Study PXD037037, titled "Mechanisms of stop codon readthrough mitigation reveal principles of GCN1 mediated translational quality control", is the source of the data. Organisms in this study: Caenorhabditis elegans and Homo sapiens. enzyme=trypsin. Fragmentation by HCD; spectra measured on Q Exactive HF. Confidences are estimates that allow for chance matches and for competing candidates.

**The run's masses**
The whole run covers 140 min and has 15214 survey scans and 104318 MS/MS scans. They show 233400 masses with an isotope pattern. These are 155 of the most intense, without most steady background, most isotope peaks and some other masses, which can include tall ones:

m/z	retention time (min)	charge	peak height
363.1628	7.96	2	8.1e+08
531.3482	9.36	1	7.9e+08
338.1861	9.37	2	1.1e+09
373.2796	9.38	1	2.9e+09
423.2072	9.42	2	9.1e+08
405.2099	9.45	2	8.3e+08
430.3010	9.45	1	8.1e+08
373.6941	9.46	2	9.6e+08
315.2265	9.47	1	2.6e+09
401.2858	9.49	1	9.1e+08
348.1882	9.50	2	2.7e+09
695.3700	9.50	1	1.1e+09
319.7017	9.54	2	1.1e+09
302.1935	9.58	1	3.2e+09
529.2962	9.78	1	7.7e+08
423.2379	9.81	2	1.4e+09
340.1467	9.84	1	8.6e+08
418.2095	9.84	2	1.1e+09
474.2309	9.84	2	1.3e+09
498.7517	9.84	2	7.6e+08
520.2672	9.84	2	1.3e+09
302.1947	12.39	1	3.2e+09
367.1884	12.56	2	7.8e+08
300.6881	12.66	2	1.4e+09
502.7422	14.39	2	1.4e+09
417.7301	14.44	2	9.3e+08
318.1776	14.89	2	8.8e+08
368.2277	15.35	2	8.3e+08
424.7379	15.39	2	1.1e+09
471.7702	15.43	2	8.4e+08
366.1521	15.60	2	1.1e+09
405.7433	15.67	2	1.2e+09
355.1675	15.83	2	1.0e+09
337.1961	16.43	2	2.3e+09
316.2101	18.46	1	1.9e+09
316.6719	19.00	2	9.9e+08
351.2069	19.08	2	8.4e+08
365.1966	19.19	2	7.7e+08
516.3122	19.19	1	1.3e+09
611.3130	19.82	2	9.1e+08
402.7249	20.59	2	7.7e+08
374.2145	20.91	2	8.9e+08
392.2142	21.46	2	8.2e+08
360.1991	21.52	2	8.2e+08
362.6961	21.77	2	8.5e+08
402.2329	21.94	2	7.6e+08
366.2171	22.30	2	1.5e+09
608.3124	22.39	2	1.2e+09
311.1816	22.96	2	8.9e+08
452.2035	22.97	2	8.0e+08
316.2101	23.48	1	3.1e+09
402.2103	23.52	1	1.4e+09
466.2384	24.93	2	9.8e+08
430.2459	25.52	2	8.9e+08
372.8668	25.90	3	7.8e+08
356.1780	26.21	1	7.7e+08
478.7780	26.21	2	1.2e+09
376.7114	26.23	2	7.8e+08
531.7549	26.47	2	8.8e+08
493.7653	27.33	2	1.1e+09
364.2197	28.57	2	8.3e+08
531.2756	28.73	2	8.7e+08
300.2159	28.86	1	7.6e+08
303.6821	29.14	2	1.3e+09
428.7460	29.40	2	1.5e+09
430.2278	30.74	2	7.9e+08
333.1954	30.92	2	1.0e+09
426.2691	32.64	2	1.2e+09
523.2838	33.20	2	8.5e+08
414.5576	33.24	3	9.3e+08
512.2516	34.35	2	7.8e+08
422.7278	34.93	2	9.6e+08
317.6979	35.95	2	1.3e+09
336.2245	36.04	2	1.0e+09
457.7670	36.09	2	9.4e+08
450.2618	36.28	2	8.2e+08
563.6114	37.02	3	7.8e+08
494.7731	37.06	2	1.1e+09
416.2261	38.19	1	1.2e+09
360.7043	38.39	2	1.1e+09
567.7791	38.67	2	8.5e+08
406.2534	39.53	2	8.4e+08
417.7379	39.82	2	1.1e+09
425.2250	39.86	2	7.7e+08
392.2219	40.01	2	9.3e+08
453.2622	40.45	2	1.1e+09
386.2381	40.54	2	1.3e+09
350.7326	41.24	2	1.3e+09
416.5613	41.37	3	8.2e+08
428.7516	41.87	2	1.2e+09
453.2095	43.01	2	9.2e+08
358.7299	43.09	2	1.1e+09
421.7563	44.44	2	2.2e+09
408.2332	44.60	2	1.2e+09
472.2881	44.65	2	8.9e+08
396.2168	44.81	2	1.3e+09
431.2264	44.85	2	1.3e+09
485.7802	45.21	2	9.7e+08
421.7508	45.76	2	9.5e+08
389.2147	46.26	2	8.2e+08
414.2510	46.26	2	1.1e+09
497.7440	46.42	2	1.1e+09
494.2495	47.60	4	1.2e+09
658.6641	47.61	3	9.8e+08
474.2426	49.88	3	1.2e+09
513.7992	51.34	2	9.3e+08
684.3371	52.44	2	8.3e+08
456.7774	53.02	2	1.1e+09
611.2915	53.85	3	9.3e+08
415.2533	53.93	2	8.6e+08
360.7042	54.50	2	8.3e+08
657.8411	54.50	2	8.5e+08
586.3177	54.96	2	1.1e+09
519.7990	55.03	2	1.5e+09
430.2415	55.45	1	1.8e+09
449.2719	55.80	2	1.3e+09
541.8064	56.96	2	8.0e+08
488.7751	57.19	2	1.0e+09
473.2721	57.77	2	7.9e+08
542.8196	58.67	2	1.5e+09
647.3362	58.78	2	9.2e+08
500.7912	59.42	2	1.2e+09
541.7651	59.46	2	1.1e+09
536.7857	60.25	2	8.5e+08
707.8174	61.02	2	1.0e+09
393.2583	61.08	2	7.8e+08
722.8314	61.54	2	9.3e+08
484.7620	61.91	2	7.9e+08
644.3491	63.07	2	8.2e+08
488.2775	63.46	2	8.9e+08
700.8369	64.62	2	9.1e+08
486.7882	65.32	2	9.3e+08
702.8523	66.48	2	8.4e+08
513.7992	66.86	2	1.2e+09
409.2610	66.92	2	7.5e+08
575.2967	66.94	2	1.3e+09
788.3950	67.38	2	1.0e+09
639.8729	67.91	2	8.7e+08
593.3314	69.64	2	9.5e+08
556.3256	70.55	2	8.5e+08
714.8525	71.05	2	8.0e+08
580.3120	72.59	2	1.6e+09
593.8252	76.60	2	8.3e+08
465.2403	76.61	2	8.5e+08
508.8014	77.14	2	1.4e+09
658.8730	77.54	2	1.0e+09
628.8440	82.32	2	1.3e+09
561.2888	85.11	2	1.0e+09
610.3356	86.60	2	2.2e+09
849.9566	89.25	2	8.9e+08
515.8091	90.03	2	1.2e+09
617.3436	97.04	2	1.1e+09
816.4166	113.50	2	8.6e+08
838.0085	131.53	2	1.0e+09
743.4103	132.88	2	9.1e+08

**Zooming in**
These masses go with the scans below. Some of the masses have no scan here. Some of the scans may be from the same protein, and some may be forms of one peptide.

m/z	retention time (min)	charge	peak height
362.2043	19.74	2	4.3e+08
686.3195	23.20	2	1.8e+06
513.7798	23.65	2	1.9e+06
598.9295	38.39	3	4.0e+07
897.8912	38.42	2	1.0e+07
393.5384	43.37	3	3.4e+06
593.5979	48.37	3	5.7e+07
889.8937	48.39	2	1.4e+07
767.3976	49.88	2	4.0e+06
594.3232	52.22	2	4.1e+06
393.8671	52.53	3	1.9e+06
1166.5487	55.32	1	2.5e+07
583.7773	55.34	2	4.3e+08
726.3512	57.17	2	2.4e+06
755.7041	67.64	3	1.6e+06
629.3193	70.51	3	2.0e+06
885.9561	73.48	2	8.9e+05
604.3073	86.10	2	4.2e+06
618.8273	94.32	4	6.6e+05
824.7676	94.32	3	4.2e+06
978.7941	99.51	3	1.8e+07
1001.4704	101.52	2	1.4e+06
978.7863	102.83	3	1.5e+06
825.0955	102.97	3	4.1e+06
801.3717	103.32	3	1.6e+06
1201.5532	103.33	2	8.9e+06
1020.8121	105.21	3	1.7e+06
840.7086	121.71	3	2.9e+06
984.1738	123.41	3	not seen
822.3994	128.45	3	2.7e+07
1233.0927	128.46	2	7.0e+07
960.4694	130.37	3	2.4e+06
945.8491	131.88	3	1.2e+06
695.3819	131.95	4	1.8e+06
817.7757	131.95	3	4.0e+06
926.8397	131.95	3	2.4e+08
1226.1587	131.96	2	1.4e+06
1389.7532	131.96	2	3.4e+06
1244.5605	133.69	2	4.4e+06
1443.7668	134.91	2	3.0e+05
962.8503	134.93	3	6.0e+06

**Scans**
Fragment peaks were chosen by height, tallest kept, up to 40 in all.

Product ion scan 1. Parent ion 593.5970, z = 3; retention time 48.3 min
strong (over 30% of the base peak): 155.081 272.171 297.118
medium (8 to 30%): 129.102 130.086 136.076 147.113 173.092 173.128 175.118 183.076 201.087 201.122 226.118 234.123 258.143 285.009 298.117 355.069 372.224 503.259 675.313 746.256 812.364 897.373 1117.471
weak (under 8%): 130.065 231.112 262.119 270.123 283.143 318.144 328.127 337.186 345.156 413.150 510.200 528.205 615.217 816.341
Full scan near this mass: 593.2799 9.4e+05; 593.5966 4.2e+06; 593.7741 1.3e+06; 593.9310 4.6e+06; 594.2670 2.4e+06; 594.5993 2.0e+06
Interpretation: EANFTVSSMHGDMPQK
Conf.: 0.90
Matched peaks: 297.118 -> b3-H2O; 173.092 -> a2; 372.224 -> y3; 183.076 -> b2-H2O; 129.102 -> y1-H2O; 675.313 -> y6; 503.259 -> y4; 812.364 -> y7; 147.113 -> y1; 201.087 -> b2; 130.086 -> y1-NH3; 1117.471 -> y10; 258.143 -> y2-NH3

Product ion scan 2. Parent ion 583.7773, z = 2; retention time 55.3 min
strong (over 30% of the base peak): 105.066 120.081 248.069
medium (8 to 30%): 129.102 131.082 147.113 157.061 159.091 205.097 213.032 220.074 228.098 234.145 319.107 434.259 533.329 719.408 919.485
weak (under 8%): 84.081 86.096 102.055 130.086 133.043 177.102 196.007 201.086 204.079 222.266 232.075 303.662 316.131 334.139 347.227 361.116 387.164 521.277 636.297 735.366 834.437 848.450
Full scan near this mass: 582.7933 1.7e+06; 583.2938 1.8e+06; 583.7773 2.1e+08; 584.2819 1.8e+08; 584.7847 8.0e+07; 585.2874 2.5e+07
Interpretation: SC[Carbamidomethyl]AEWVSLSK
Conf.: 0.99
Matched peaks: 248.069 -> b2; 434.259 -> y4; 234.145 -> y2; 919.485 -> y8; 159.091 -> immonium W; 719.408 -> y6; 220.074 -> a2; 533.329 -> y5; 147.113 -> y1; 129.102 -> y1-H2O; 319.107 -> b3; 848.450 -> y7; 387.164 -> internal AEW; 84.081 -> immonium K-NH3; 347.227 -> y3; 102.055 -> immonium E; 86.096 -> immonium L/I; 130.086 -> y1-NH3; 133.043 -> immonium C(cam); 361.116 -> internal C[Carbamidomethyl]AE

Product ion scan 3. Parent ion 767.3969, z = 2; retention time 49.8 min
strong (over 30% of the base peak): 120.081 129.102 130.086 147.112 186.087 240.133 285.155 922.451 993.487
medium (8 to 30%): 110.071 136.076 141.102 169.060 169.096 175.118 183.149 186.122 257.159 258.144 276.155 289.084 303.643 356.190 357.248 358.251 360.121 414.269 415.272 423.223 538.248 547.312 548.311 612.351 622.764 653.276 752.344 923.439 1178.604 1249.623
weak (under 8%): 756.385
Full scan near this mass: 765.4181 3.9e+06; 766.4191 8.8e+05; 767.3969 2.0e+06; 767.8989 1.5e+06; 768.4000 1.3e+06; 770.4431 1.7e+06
Interpretation: ANVAK[Carbamidomethyl]AGLVDDFEK
Conf.: 0.90
Matched peaks: 186.087 -> b2; 285.155 -> b3; 993.487 -> y9; 129.102 -> y1-H2O; 147.112 -> y1; 922.451 -> y8; 130.086 -> y1-NH3; 120.081 -> immonium F; 423.223 -> y3; 258.144 -> y2-H2O; 538.248 -> y4; 169.060 -> b2-NH3; 653.276 -> y5; 1178.604 -> y10; 752.344 -> y6; 257.159 -> a3; 612.351 -> b6; 276.155 -> y2; 356.190 -> b4

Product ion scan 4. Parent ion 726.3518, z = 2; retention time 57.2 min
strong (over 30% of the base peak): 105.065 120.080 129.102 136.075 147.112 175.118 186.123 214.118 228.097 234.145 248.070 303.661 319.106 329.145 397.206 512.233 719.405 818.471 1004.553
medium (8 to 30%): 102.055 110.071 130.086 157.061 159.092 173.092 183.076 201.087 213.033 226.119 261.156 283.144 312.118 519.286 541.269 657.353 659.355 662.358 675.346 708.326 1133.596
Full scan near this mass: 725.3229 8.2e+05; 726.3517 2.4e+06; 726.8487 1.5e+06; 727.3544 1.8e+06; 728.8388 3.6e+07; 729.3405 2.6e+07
Relative to scan 2, the neutral mass is about 285.15 Da heavier. Shared peaks include that scan's b2 and b3. Shifted by that mass: scan 2's y2 to 519.286 (y4 here), y4 to 719.405 (y6 here), y5 to 818.471 (y7 here), y6 to 1004.553 (y8 here), y7 to 1133.596 (y9 here).
Interpretation: SC[Carbamidomethyl]AEWVSLSK[Carboxymethyl]AR
Conf.: 0.70
Matched peaks: 719.405 -> y6; 818.471 -> y7; 1004.553 -> y8; 248.070 -> b2; 319.106 -> b3; 175.118 -> y1; 1133.596 -> y9; 519.286 -> y4; 102.055 -> immonium E; 159.092 -> immonium W

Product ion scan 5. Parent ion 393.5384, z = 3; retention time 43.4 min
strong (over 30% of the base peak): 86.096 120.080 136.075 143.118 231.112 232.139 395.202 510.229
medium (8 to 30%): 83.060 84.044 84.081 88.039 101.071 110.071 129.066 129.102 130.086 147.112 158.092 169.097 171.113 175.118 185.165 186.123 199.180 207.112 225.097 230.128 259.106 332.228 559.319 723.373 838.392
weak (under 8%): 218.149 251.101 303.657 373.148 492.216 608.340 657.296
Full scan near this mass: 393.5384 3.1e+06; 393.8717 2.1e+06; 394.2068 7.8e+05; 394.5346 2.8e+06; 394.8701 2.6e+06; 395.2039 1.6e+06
Interpretation: AGLVDDFEK[Carbamidomethyl]K
Conf.: 0.75
Matched peaks: 86.096 -> immonium L/I; 120.080 -> immonium F; 101.071 -> a2; 147.112 -> y1; 129.102 -> y1-H2O; 84.081 -> immonium K-NH3; 838.392 -> y6; 332.228 -> y2; 130.086 -> y1-NH3; 129.066 -> b2; 84.044 -> immonium E-H2O; 88.039 -> immonium D; 608.340 -> y4

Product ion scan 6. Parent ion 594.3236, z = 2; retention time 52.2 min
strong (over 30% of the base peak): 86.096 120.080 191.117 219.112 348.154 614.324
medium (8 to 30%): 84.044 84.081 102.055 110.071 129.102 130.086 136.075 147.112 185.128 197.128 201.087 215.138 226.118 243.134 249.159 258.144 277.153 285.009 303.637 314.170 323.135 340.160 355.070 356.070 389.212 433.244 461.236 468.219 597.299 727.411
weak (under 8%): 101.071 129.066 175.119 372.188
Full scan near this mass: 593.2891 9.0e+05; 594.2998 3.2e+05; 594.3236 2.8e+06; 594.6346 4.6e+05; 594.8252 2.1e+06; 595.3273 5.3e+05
Interpretation: FAEIIPQNQK
Conf.: 0.99
Matched peaks: 614.324 -> y5; 120.080 -> immonium F; 86.096 -> immonium L/I; 219.112 -> b2; 191.117 -> a2; 348.154 -> b3; 129.102 -> y1-H2O; 84.081 -> immonium K-NH3; 102.055 -> immonium E; 130.086 -> y1-NH3; 147.112 -> y1; 727.411 -> y6; 84.044 -> immonium E-H2O; 389.212 -> y3; 215.138 -> internal EI-CO; 243.134 -> internal EI; 461.236 -> b4; 201.087 -> internal AE; 314.170 -> internal AEI; 468.219 -> internal PQNQ; 226.118 -> internal PQ; 433.244 -> a4; 258.144 -> y2-NH3; 340.160 -> internal PQN; 597.299 -> y5-NH3; 372.188 -> y3-NH3; 101.071 -> immonium Q

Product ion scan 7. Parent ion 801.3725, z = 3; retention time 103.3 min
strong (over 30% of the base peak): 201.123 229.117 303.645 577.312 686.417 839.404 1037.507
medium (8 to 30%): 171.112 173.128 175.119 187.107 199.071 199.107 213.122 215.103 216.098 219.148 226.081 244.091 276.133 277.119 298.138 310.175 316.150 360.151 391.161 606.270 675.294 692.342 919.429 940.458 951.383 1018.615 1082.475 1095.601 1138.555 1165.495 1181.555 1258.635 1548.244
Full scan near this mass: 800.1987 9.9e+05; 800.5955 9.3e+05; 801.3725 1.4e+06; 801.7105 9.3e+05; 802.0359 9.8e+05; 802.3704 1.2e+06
Interpretation: VEFETSEEVDVTPTFDTMGLR
Conf.: 0.99
Matched peaks: 1037.507 -> y9; 201.123 -> a2; 229.117 -> b2; 577.312 -> y5; 839.404 -> y7; 175.119 -> y1; 1138.555 -> y10; 940.458 -> y8; 187.107 -> internal VD-CO; 171.112 -> internal GL; 692.342 -> y6; 199.107 -> internal TP; 277.119 -> internal EF; 1165.495 -> b10; 675.294 -> b6-H2O; 316.150 -> internal DVT; 951.383 -> b8; 606.270 -> b5; 215.103 -> internal VD; 298.138 -> internal DVT-H2O

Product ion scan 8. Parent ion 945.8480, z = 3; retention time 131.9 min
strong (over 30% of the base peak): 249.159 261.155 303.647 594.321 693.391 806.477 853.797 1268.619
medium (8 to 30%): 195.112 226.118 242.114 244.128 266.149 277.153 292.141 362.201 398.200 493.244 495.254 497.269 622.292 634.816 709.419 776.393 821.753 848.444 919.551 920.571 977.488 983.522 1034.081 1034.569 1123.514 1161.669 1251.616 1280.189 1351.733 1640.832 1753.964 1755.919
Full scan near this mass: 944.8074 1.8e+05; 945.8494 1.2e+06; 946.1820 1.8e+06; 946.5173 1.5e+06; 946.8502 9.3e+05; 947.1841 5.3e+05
Interpretation: YLPPATQVVLISATLPH[Carbamidomethyl]EILEMTNK
Conf.: 0.40
Matched peaks: 1268.619 -> y10; 249.159 -> a2; 853.797 -> y23^3+; 261.155 -> y2; 594.321 -> internal PPATQV; 634.816 -> y10^2+; 277.153 -> b2; 1640.832 -> y14; 362.201 -> y3; 266.149 -> internal PPA; 497.269 -> internal PATQV; 1280.189 -> y23^2+; 493.244 -> y4; 848.444 -> y7; 292.141 -> internal PH[Carbamidomethyl]; 776.393 -> internal PH[Carbamidomethyl]EILE; 622.292 -> y5; 977.488 -> y8; 244.128 -> y2-NH3; 398.200 -> internal PATQ; 1251.616 -> y10-NH3; 495.254 -> internal PPATQ; 195.112 -> internal PP; 983.522 -> y17^2+

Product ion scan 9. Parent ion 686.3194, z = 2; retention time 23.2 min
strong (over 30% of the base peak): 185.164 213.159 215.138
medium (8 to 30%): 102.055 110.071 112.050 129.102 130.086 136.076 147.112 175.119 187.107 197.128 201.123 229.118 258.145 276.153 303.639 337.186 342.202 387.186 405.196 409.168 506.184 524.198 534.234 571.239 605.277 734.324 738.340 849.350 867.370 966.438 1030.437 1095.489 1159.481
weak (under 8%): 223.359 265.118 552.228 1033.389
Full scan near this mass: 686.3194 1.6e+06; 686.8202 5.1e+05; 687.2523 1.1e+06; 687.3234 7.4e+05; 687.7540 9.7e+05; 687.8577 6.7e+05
Interpretation: IVEYEK[Carboxymethyl]EM[Oxidation]EK
Conf.: 0.75
Matched peaks: 185.164 -> a2; 213.159 -> b2; 129.102 -> y1-H2O; 147.112 -> y1; 1159.481 -> y8; 1095.489 -> y8-CH4SO; 1030.437 -> y7; 130.086 -> y1-NH3; 738.340 -> y5; 201.123 -> internal VE-CO; 342.202 -> b3; 258.145 -> y2-H2O; 229.118 -> internal VE; 867.370 -> y6; 136.076 -> immonium Y; 966.438 -> y7-CH4SO; 102.055 -> immonium E; 276.153 -> y2; 571.239 -> y8-H2O^2+; 552.228 -> y4

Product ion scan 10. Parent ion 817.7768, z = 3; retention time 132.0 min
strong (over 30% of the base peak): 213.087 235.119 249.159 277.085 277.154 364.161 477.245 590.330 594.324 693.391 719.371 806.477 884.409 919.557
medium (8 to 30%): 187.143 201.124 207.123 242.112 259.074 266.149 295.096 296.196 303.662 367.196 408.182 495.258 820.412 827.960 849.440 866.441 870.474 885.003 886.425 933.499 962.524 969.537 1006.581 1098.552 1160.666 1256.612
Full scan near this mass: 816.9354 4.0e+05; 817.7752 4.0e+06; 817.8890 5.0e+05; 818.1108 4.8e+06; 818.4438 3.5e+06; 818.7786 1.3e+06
Interpretation: YLPPATQVVLISATLPHEILEM[Oxidation]
Conf.: 0.90
Matched peaks: 249.159 -> a2; 277.085 -> y2-H2O; 884.409 -> y7; 594.324 -> internal PPATQV; 364.161 -> internal PHE; 477.245 -> internal LPHE; 719.371 -> internal PHEILE; 277.154 -> b2; 590.330 -> internal PHEIL; 295.096 -> y2; 408.182 -> y3; 1256.612 -> y11; 969.537 -> b9; 495.258 -> internal PPATQ; 870.474 -> b8; 1098.552 -> y9; 266.149 -> internal PPA; 367.196 -> internal PPAT; 933.499 -> y8-CH4SO

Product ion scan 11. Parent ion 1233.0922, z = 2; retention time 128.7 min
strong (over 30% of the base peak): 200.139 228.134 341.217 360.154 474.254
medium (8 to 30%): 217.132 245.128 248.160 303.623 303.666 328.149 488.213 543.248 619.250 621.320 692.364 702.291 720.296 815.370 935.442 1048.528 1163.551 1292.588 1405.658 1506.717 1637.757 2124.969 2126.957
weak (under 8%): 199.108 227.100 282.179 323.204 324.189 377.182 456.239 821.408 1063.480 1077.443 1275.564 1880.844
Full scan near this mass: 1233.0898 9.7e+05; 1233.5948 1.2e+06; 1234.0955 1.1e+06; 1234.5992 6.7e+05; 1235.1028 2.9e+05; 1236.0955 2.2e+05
Interpretation: NLIPFDQMTIEDLNEAFPETK
Conf.: 0.99
Matched peaks: 474.254 -> y4; 200.139 -> a2; 228.134 -> b2; 341.217 -> b3; 360.154 -> internal PFD; 248.160 -> y2; 488.213 -> internal PFDQ; 1506.717 -> y13; 2124.969 -> y18; 1292.588 -> y11; 217.132 -> internal PF-CO; 1163.551 -> y10; 621.320 -> y5; 935.442 -> y8; 619.250 -> internal PFDQM; 1405.658 -> y12; 692.364 -> y6; 1048.528 -> y9; 245.128 -> internal PF; 328.149 -> internal PET; 1637.757 -> y14; 720.296 -> internal PFDQMT; 1880.844 -> y16; 324.189 -> b3-NH3; 821.408 -> y7; 323.204 -> b3-H2O; 456.239 -> y4-H2O; 227.100 -> internal PE; 199.108 -> internal PE-CO; 1275.564 -> y11-NH3

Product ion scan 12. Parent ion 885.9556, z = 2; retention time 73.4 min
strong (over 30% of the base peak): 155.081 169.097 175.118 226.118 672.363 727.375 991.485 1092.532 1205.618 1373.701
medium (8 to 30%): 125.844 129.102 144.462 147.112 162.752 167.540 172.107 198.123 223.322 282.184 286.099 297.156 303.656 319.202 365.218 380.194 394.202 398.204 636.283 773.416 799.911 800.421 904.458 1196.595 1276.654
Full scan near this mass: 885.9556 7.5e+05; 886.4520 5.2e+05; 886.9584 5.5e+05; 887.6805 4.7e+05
Interpretation: ATPGAPALTSMTPTAVER
Conf.: 0.99
Matched peaks: 226.118 -> internal PGA; 1373.701 -> y13; 1092.532 -> y10; 991.485 -> y9; 169.097 -> internal AP; 155.081 -> b2-H2O; 1205.618 -> y11; 672.363 -> y6; 175.118 -> y1; 380.194 -> b5-H2O; 773.416 -> y7; 904.458 -> y8; 1276.654 -> y12; 799.911 -> y16^2+; 1196.595 -> b13; 297.156 -> internal GAPA; 398.204 -> b5

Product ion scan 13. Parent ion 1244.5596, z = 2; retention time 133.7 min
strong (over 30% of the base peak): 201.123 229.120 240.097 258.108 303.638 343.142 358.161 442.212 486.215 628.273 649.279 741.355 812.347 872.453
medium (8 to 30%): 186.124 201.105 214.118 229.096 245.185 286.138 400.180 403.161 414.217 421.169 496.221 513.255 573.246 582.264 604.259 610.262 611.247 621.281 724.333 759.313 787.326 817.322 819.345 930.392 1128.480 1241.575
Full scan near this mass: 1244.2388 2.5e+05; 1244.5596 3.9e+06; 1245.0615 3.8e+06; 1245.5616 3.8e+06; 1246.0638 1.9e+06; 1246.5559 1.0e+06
Interpretation: DIEQYYSTQIDEMPMNVADLI
Conf.: 0.90
Matched peaks: 628.273 -> internal PMNVAD; 343.142 -> internal PMN; 201.123 -> a2; 442.212 -> internal PMNV; 649.279 -> b5; 872.453 -> y8; 486.215 -> b4; 229.120 -> b2; 812.347 -> b6; 358.161 -> b3; 403.161 -> internal EQY-H2O; 245.185 -> y2; 286.138 -> internal VAD; 400.180 -> internal NVAD; 421.169 -> internal EQY; 1241.575 -> b10; 1128.480 -> b9

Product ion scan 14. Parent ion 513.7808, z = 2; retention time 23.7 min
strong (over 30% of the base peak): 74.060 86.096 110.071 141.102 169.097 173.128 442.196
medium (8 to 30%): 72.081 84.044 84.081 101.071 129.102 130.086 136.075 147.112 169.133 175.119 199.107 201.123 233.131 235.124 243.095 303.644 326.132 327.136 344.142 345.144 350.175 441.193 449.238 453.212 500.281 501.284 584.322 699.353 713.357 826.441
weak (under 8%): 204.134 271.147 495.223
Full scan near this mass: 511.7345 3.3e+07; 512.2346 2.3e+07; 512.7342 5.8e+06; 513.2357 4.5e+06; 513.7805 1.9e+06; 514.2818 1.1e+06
Interpretation: TVISDHINK
Conf.: 0.90
Matched peaks: 173.128 -> a2; 86.096 -> immonium L/I; 74.060 -> a1; 110.071 -> immonium H; 201.123 -> b2; 129.102 -> y1-H2O; 147.112 -> y1; 84.081 -> immonium K-NH3; 826.441 -> y7; 72.081 -> immonium V; 453.212 -> internal ISDH; 130.086 -> y1-NH3; 713.357 -> y6

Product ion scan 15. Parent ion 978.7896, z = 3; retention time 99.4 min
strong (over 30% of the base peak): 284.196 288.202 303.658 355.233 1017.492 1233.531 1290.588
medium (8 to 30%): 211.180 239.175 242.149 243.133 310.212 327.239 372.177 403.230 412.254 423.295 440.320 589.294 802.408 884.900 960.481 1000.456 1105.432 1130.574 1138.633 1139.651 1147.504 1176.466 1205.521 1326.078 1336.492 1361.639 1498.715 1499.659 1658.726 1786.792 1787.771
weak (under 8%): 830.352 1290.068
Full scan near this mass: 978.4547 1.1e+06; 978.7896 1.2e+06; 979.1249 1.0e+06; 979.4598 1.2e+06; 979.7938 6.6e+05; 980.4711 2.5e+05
Interpretation: GLLALGDYMNVQC[Carbamidomethyl]HAC[Carbamidomethyl]IGGTNVGEDIR with an M+1 precursor
Conf.: 0.90
Matched peaks: 288.202 -> y2; 284.196 -> b3; 355.233 -> b4; 1290.588 -> y12; 1017.492 -> y10; 1233.531 -> y22^2+; 1361.639 -> y13; 327.239 -> a4; 242.149 -> internal ALG; 1130.574 -> y11; 589.294 -> y5; 1498.715 -> y14; 1147.504 -> y20^2+; 1658.726 -> y15; 1786.792 -> y16; 960.481 -> y9; 802.408 -> y7; 1000.456 -> y18^2+; 884.900 -> y16-H2O^2+; 403.230 -> y3; 1290.068 -> y23^2+

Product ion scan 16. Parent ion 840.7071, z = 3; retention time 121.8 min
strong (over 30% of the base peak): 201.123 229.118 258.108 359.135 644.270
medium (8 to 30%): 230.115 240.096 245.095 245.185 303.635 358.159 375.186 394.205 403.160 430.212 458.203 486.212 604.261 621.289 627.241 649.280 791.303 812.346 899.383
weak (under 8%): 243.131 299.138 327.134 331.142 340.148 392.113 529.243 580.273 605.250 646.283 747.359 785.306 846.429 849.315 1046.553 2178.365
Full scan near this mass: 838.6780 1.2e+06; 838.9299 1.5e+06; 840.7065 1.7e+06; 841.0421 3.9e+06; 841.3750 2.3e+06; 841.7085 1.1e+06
Relative to scan 13, this peptide measures about 31.99 Da heavier. Recurring here: that scan's b2, b3, b4, b5, b6 and y2.
Interpretation: DIEQYYSTQIDEM[Oxidation]PM[Oxidation]NVADLI
Conf.: 0.90
Matched peaks: 201.123 -> a2; 644.270 -> internal PM[Oxidation]NVAD; 229.118 -> b2; 258.108 -> internal EQ; 359.135 -> internal PM[Oxidation]N; 649.280 -> b5; 486.212 -> b4; 358.159 -> b3; 458.203 -> internal PM[Oxidation]NV; 240.096 -> internal EQ-H2O; 245.185 -> y2; 245.095 -> internal M[Oxidation]P; 812.346 -> b6; 230.115 -> internal TQ; 899.383 -> b7; 621.289 -> a5; 299.138 -> internal YY-CO; 392.113 -> internal DEM[Oxidation]; 327.134 -> internal YY; 340.148 -> b3-H2O; 529.243 -> internal PM[Oxidation]NVA; 243.131 -> internal IE

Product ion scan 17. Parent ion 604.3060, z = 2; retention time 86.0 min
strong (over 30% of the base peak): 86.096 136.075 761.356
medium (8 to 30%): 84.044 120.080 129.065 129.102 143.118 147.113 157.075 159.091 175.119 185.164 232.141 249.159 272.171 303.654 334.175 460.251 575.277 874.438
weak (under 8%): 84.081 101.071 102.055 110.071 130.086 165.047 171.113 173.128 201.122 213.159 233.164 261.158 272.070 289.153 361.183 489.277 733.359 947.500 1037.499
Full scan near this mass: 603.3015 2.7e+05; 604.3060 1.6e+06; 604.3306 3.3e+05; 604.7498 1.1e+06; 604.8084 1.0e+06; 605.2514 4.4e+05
Interpretation: GIYLWDVEGR
Conf.: 0.99
Matched peaks: 136.075 -> immonium Y; 86.096 -> immonium L/I; 761.356 -> y6; 143.118 -> a2; 334.175 -> b3; 460.251 -> y4; 575.277 -> y5; 232.141 -> y2; 175.119 -> y1; 874.438 -> y7; 159.091 -> immonium W; 84.044 -> immonium E-H2O; 171.113 -> b2; 1037.499 -> y8; 102.055 -> immonium E; 361.183 -> y3

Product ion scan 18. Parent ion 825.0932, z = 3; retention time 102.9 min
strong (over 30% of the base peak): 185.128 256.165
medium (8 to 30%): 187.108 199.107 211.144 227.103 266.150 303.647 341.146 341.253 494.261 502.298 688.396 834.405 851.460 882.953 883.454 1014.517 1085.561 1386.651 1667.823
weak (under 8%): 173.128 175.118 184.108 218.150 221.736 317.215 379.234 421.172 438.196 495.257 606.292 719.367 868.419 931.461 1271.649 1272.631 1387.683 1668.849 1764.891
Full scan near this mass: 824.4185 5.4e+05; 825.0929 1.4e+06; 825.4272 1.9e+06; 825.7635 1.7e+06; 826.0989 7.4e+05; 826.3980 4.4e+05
Interpretation: LAALPENPPAIDWAYYK[Carboxymethyl]ANVAK
Conf.: 0.75
Matched peaks: 256.165 -> b3; 185.128 -> b2; 341.146 -> internal PEN; 883.454 -> y15^2+ iso1; 882.953 -> y15^2+; 227.103 -> internal PE; 494.261 -> internal PPAID; 851.460 -> y7; 1014.517 -> y8; 211.144 -> internal LP; 688.396 -> y6; 1667.823 -> y14; 1085.561 -> y9; 266.150 -> internal PPA; 502.298 -> y5; 199.107 -> internal PE-CO; 1386.651 -> y11; 1271.649 -> y10; 379.234 -> internal PPAI; 317.215 -> y3; 218.150 -> y2; 1764.891 -> y15; 931.461 -> y16-NH3^2+; 438.196 -> internal PENP

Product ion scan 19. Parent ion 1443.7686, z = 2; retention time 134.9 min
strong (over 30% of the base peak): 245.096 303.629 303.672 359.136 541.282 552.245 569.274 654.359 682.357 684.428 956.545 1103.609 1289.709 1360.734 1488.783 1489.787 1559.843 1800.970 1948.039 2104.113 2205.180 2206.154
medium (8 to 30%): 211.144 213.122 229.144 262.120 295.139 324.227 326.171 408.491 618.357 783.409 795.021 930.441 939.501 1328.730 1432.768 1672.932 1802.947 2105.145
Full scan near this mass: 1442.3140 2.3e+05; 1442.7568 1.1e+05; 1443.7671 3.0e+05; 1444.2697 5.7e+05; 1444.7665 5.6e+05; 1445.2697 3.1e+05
Interpretation: PM[Oxidation]NPLITGVFGAIAGAASVFGNTPLDVIK
Conf.: 0.95
Matched peaks: 359.136 -> b3; 684.428 -> y6; 245.096 -> b2; 1559.843 -> y16; 1103.609 -> y10; 682.357 -> b6; 1948.039 -> y20; 2205.180 -> y23; 1800.970 -> y19; 569.274 -> b5; 1489.787 -> y15 iso1; 541.282 -> a5; 2104.113 -> y22; 1289.709 -> y12; 1360.734 -> y13; 956.545 -> y9; 552.245 -> b5-NH3; 654.359 -> a6; 1488.783 -> y15; 295.139 -> b3-CH4SO; 618.357 -> b6-CH4SO; 1672.932 -> y17; 211.144 -> internal PL; 939.501 -> b9; 326.171 -> internal PLD; 783.409 -> b7; 324.227 -> internal PLI

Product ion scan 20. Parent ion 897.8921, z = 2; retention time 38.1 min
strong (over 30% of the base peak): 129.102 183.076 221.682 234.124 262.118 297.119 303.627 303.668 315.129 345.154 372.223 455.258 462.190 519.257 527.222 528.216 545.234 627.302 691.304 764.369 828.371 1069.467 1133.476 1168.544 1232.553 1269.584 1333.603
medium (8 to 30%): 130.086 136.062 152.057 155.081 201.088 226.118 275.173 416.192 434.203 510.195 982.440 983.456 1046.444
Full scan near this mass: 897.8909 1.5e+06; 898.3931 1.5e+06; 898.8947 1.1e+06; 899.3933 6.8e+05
Against scan 1, this peptide measures about 16.00 Da heavier. Shared peaks include scan 1's b2 and y3. Shifted by that mass: scan 1's y4 to 519.257, y6 to 691.304, y7 to 828.371, y10 to 1133.476.
Interpretation: EANFTVSSMHGDM[Oxidation]PQK
Conf.: 0.99
Matched peaks: 315.129 -> b3; 297.119 -> b3-H2O; 1133.476 -> y10; 691.304 -> y6; 372.223 -> y3; 519.257 -> y4; 1168.544 -> y11-CH4SO; 183.076 -> b2-H2O; 234.124 -> internal NF-CO; 1232.553 -> y11; 262.118 -> internal NF; 828.371 -> y7; 764.369 -> y7-CH4SO; 545.234 -> b5-H2O; 1333.603 -> y12; 129.102 -> y1-H2O; 462.190 -> b4; 1046.444 -> y9; 434.203 -> a4; 130.086 -> y1-NH3; 226.118 -> internal PQ; 201.088 -> b2; 982.440 -> y9-CH4SO; 275.173 -> y2

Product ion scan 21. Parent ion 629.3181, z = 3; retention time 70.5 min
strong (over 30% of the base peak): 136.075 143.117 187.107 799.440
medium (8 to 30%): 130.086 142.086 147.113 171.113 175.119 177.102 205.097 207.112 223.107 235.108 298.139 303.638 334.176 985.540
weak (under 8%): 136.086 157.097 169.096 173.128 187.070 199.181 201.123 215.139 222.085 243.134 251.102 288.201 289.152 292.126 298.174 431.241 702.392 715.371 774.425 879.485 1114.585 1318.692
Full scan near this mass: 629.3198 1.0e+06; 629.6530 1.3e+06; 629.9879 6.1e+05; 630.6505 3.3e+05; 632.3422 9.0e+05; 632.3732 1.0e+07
Interpretation: GIYAYGFEK[Carboxymethyl]PSAIQQR
Conf.: 0.75
Matched peaks: 136.075 -> immonium Y; 799.440 -> y7; 143.117 -> a2; 175.119 -> y1; 207.112 -> internal YA-CO; 235.108 -> internal YA; 985.540 -> y8; 177.102 -> internal GF-CO; 171.113 -> b2; 205.097 -> internal GF; 334.176 -> b3; 1114.585 -> y9; 431.241 -> y3; 702.392 -> y6

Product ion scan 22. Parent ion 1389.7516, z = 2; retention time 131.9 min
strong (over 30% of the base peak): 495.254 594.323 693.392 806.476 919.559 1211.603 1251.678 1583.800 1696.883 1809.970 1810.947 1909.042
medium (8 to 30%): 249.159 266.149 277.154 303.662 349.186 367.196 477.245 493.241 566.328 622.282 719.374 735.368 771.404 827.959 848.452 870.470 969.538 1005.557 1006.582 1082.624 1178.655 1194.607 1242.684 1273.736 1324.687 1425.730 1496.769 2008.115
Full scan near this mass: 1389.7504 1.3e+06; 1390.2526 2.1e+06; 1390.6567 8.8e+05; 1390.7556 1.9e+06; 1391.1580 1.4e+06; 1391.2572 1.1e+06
Compared with scan 10, this peptide measures about 327.18 Da heavier. The two peak together, so the shorter may have broken off the longer in the ion source. The peaks in common include scan 10's b2, b8 and b9. Shifted by that mass: scan 10's y2 to 622.282 (y5 here), y3 to 735.368 (y6 here), y7 to 1211.603 (y10 here), y9 to 1425.730 (y12 here), y11 to 1583.800 (y14 here).
Interpretation: YLPPATQVVLISATLPHEILEMTNK
Conf.: 0.99
Matched peaks: 1251.678 -> y23^2+; 1211.603 -> y10; 1583.800 -> y14; 594.323 -> internal PPATQV; 1696.883 -> y15; 1809.970 -> y16; 1909.042 -> y17; 495.254 -> internal PPATQ; 266.149 -> internal PPA; 367.196 -> internal PPAT; 1425.730 -> y12; 249.159 -> a2; 735.368 -> y6; 1082.624 -> b10; 1496.769 -> y13; 969.538 -> b9; 870.470 -> b8; 622.282 -> y5; 493.241 -> y4; 277.154 -> b2; 1242.684 -> y23-H2O^2+; 719.374 -> internal PHEILE; 477.245 -> internal LPHE; 1324.687 -> y11; 2008.115 -> y18; 848.452 -> y7; 771.404 -> b7

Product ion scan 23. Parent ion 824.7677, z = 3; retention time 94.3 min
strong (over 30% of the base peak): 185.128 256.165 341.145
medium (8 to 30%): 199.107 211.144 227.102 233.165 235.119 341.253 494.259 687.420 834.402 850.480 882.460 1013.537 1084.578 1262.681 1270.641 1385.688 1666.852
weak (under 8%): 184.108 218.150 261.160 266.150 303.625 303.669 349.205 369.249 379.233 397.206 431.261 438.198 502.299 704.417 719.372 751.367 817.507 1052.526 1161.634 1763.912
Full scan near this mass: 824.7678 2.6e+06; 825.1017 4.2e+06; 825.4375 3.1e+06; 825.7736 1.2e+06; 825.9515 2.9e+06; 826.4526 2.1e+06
Interpretation: LAALPENPPAIDWAYYK[Carbamidomethyl]ANVAK
Conf.: 0.90
Matched peaks: 256.165 -> b3; 185.128 -> b2; 341.145 -> internal PEN; 882.460 -> y15^2+; 227.102 -> internal PE; 211.144 -> internal LP; 1385.688 -> y11; 494.259 -> internal PPAID; 341.253 -> a4; 1270.641 -> y10; 199.107 -> internal PE-CO; 1013.537 -> y8; 1084.578 -> y9; 1666.852 -> y14; 850.480 -> y7; 687.420 -> y6; 502.299 -> y5; 379.233 -> internal PPAI; 266.150 -> internal PPA; 1763.912 -> y15; 438.198 -> internal PENP; 431.261 -> y4; 397.206 -> internal PAID; 218.150 -> y2; 369.249 -> b4; 1052.526 -> y18^2+

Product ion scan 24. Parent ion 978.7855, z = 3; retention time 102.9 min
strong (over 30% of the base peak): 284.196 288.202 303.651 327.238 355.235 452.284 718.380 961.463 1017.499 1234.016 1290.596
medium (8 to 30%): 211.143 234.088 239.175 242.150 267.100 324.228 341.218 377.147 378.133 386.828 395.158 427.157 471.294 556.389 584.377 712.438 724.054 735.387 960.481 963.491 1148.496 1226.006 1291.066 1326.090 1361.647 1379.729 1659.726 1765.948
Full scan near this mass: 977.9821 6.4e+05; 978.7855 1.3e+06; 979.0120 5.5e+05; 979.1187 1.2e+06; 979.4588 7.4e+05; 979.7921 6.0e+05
Interpretation: GLLALGDYMN[Deamidated]VQC[Carbamidomethyl]HAC[Carbamidomethyl]IGGTNVGEDIR
Conf.: 0.25
Not ruled out: GLLALGDYMNVQ[Deamidated]C[Carbamidomethyl]HAC[Carbamidomethyl]IGGTNVGEDIR 0.10
Too few site-determining ions to place the modification firmly.
Matched peaks for the leading candidate: 288.202 -> y2; 284.196 -> b3; 355.235 -> b4; 1017.499 -> y10; 1234.016 -> y22^2+; 327.238 -> a4; 1290.596 -> y12; 1361.647 -> y13; 960.481 -> y9; 1326.090 -> y24^2+; 242.150 -> internal ALG

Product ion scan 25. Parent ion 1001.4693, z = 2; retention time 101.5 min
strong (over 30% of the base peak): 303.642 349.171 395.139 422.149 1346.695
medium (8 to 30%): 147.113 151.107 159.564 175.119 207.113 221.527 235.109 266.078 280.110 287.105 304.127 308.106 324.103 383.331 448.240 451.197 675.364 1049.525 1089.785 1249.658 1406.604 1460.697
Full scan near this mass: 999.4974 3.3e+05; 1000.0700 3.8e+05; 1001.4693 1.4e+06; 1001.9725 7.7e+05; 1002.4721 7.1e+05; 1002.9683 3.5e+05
Interpretation: AYC[Carbamidomethyl]FNPSLSTWNLVSDK
Conf.: 0.99
Matched peaks: 1346.695 -> y12; 395.139 -> b3; 422.149 -> internal C[Carbamidomethyl]FN; 349.171 -> y3; 207.113 -> a2; 1049.525 -> y9; 280.110 -> internal C[Carbamidomethyl]F-CO; 147.113 -> y1; 308.106 -> internal C[Carbamidomethyl]F; 448.240 -> y4; 675.364 -> y6; 235.109 -> b2; 324.103 -> internal YC[Carbamidomethyl]

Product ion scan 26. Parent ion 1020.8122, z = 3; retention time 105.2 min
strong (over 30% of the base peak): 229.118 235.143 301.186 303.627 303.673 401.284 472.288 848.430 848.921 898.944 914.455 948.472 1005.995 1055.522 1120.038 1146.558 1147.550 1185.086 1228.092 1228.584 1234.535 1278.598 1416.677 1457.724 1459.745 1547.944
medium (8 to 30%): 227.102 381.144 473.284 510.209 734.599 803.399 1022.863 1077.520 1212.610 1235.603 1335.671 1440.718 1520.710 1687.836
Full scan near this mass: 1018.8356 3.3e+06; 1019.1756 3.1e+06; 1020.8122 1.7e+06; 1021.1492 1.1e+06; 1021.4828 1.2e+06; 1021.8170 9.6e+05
Interpretation: VEFETSEEVDVTPTFDTM[Dioxidation]GLREDLLR
Conf.: 0.35
Matched peaks: 948.472 -> y16^2+; 1005.995 -> y17^2+; 1228.584 -> y21^2+ iso1; 229.118 -> b2; 1055.522 -> y18^2+; 1120.038 -> y19^2+; 401.284 -> y3; 898.944 -> y15^2+; 1416.677 -> y24^2+; 1278.598 -> y22^2+; 1228.092 -> y21^2+; 848.430 -> y14^2+

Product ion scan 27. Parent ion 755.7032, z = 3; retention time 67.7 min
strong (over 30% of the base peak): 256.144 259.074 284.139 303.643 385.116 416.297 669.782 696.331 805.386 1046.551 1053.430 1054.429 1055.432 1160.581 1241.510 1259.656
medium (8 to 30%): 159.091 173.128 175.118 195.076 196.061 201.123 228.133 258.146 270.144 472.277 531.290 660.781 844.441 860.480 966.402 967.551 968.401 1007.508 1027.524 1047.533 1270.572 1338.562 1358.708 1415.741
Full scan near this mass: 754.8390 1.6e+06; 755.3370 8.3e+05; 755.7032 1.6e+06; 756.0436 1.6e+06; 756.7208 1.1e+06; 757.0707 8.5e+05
Interpretation: EM[Oxidation]GSATSVAGVVNGESLEDIRK
Conf.: 0.90
Matched peaks: 1160.581 -> y10; 416.297 -> y3; 259.074 -> b2-H2O; 1259.656 -> y11; 1046.551 -> y9; 860.480 -> y7; 1358.708 -> y12; 1415.741 -> y13

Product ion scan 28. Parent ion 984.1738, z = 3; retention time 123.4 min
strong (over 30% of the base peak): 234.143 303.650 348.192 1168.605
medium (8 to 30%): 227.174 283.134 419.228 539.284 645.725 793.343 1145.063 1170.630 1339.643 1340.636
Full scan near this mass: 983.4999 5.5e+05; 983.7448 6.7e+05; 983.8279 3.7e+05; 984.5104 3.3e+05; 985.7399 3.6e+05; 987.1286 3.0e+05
Interpretation: EISC[Carbamidomethyl]IKDLQHDNIVTLFDIIYANSK with an M+1 precursor
Conf.: 0.60
Matched peaks: 348.192 -> y3; 234.143 -> y2; 1340.636 -> b11 iso1; 1339.643 -> b11; 419.228 -> y4; 283.134 -> y5-NH3^2+

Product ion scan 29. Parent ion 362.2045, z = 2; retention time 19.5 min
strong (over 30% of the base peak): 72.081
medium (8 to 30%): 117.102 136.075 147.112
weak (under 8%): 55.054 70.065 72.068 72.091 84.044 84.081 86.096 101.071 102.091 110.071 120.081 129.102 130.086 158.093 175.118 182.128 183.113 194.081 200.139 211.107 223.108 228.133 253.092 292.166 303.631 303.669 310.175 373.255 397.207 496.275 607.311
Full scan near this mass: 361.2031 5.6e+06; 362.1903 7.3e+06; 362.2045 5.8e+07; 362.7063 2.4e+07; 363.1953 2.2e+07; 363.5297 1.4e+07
Interpretation: unidentified

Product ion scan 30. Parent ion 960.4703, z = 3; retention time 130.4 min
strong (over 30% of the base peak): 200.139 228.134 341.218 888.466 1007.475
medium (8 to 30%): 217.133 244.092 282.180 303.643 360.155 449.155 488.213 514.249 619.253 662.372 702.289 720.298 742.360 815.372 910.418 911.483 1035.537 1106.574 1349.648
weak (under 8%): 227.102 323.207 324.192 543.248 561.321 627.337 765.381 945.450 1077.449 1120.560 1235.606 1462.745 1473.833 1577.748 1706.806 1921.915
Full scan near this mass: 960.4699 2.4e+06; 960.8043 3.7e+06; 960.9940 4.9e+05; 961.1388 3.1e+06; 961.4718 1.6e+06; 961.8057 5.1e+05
Compared with scan 11, this peptide measures about 414.22 Da heavier. The peaks in common include that scan's b2 and b3. Moved by the same mass: that scan's y2 to 662.372 (y5 here), y4 to 888.466 (y7 here), y5 to 1035.537 (y8 here), y6 to 1106.574 (y9 here), y7 to 1235.606 (y10 here).
Interpretation: NLIPFDQMTIEDLNEAFPETK[Carboxymethyl]LDK
Conf.: 0.70
Matched peaks: 200.139 -> a2; 228.134 -> b2; 888.466 -> y7; 341.218 -> b3; 488.213 -> internal PFDQ; 360.155 -> internal PFD; 1035.537 -> y8; 1106.574 -> y9; 619.253 -> internal PFDQM; 662.372 -> y5; 244.092 -> internal DQ; 742.360 -> internal PETK[Carboxymethyl]LD; 514.249 -> internal PETK[Carboxymethyl]; 720.298 -> internal PFDQMT; 1349.648 -> y11; 1577.748 -> y13; 1706.806 -> y14; 561.321 -> y4; 324.192 -> b3-NH3; 323.207 -> b3-H2O; 1235.606 -> y10; 627.337 -> internal PETK[Carboxymethyl]L; 1462.745 -> y12; 227.102 -> internal PE

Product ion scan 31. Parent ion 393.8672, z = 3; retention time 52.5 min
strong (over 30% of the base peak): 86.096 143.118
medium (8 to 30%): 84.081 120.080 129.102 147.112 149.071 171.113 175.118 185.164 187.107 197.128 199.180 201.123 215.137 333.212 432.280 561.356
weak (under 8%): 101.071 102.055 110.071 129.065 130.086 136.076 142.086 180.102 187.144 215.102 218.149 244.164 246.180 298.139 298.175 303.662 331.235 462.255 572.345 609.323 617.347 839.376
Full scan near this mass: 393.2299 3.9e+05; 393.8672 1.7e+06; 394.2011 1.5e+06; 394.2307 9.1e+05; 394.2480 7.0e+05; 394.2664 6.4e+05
Interpretation: AGLVDDFEK[Carboxymethyl]K
Conf.: 0.75
Matched peaks: 86.096 -> immonium L/I; 143.118 -> internal GL-CO; 187.107 -> internal VD-CO; 120.080 -> immonium F; 147.112 -> y1; 84.081 -> immonium K-NH3; 171.113 -> internal GL; 129.102 -> y1-H2O; 333.212 -> y2; 839.376 -> y6; 130.086 -> y1-NH3; 101.071 -> a2; 129.065 -> b2; 215.102 -> internal VD; 102.055 -> immonium E; 462.255 -> y3; 609.323 -> y4

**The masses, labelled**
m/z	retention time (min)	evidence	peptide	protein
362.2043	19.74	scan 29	unknown	-
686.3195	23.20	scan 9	IVEYEK[Carboxymethyl]EM[Oxidation]EK (uncertain)	ATP5PD, if the peptide is right
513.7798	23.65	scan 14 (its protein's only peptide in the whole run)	TVISDHINK	RNFT1 (rests on one peptide)
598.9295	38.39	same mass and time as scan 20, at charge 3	EANFTVSSMHGDM[Oxidation]PQK	EIF4A3
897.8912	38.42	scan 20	EANFTVSSMHGDM[Oxidation]PQK	EIF4A3
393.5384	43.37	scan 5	AGLVDDFEK[Carbamidomethyl]K (uncertain)	ATP5PD, if the peptide is right
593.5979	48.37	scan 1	EANFTVSSMHGDMPQK	EIF4A3
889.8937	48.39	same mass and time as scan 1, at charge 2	EANFTVSSMHGDMPQK	EIF4A3
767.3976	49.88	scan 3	ANVAK[Carbamidomethyl]AGLVDDFEK	ATP5PD
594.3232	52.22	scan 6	FAEIIPQNQK	ATP5PD
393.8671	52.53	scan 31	AGLVDDFEK[Carboxymethyl]K (uncertain)	ATP5PD, if the peptide is right
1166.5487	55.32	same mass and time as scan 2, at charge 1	SC[Carbamidomethyl]AEWVSLSK	ATP5PD
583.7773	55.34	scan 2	SC[Carbamidomethyl]AEWVSLSK	ATP5PD
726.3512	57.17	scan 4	SC[Carbamidomethyl]AEWVSLSK[Carboxymethyl]AR (uncertain)	ATP5PD, if the peptide is right
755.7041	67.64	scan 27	EM[Oxidation]GSATSVAGVVNGESLEDIRK	HIRA
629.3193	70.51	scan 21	GIYAYGFEK[Carboxymethyl]PSAIQQR (uncertain)	EIF4A3 (or a close relative), if the peptide is right
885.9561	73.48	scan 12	ATPGAPALTSMTPTAVER	HIRA
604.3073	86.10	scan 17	GIYLWDVEGR	OAT
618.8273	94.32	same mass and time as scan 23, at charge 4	LAALPENPPAIDWAYYK[Carbamidomethyl]ANVAK	ATP5PD
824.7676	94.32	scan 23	LAALPENPPAIDWAYYK[Carbamidomethyl]ANVAK	ATP5PD
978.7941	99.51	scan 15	GLLALGDYMNVQC[Carbamidomethyl]HAC[Carbamidomethyl]IGGTNVGEDIR with an M+1 precursor	EIF4A3
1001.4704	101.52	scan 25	AYC[Carbamidomethyl]FNPSLSTWNLVSDK	HIRA
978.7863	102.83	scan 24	GLLALGDYMN[Deamidated]VQC[Carbamidomethyl]HAC[Carbamidomethyl]IGGTNVGEDIR (only a guess)	EIF4A3, if the peptide is right
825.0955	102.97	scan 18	LAALPENPPAIDWAYYK[Carboxymethyl]ANVAK (uncertain)	ATP5PD, if the peptide is right
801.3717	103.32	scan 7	VEFETSEEVDVTPTFDTMGLR	EIF4A3
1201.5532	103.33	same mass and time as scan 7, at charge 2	VEFETSEEVDVTPTFDTMGLR	EIF4A3
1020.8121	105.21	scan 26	VEFETSEEVDVTPTFDTM[Dioxidation]GLREDLLR (only a guess)	EIF4A3, if the peptide is right
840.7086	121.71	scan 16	DIEQYYSTQIDEM[Oxidation]PM[Oxidation]NVADLI	EIF4A3
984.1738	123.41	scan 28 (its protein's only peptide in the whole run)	EISC[Carbamidomethyl]IKDLQHDNIVTLFDIIYANSK with an M+1 precursor (uncertain)	cdk-2, if the peptide is right (rests on one peptide)
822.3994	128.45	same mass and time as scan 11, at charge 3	NLIPFDQMTIEDLNEAFPETK	ATP5PD
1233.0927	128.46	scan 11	NLIPFDQMTIEDLNEAFPETK	ATP5PD
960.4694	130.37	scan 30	NLIPFDQMTIEDLNEAFPETK[Carboxymethyl]LDK (uncertain)	ATP5PD, if the peptide is right
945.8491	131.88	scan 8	YLPPATQVVLISATLPH[Carbamidomethyl]EILEMTNK (only a guess)	EIF4A3, if the peptide is right
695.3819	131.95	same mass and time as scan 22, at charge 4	YLPPATQVVLISATLPHEILEMTNK	EIF4A3
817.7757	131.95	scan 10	YLPPATQVVLISATLPHEILEM[Oxidation]	EIF4A3
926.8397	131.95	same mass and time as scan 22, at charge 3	YLPPATQVVLISATLPHEILEMTNK	EIF4A3
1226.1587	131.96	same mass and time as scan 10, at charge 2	YLPPATQVVLISATLPHEILEM[Oxidation]	EIF4A3
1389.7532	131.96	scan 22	YLPPATQVVLISATLPHEILEMTNK	EIF4A3
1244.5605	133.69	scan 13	DIEQYYSTQIDEMPMNVADLI	EIF4A3
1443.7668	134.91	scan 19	PM[Oxidation]NPLITGVFGAIAGAASVFGNTPLDVIK	SLC25A1
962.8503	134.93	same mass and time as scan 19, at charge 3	PM[Oxidation]NPLITGVFGAIAGAASVFGNTPLDVIK	SLC25A1

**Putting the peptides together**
- Scans 1, 7, 10, 13, 15, 16, 20 and 22: 6 peptides of Eukaryotic initiation factor 4A-III (EIF4A3, P38919, Homo sapiens). These scans cover residues 26-46, 125-151, 207-231, 299-314 and 391-411 of its 411 residues. Scans 8, 21, 24 and 26 may belong here too.
- Scans 2, 3, 6, 11 and 23: 5 peptides of ATP synthase peripheral stalk subunit d, mitochondrial (ATP5PD, O75947, Homo sapiens). These scans cover residues 16-25, 42-72, 100-109 and 124-144 of its 161 residues. Scans 4, 5, 9, 18, 30 and 31 may belong here too.
- Scans 12, 25 and 27: 3 peptides of Protein HIRA (HIRA, P54198, Homo sapiens). These scans cover residues 422-443, 575-592 and 844-860 of its 1017 residues.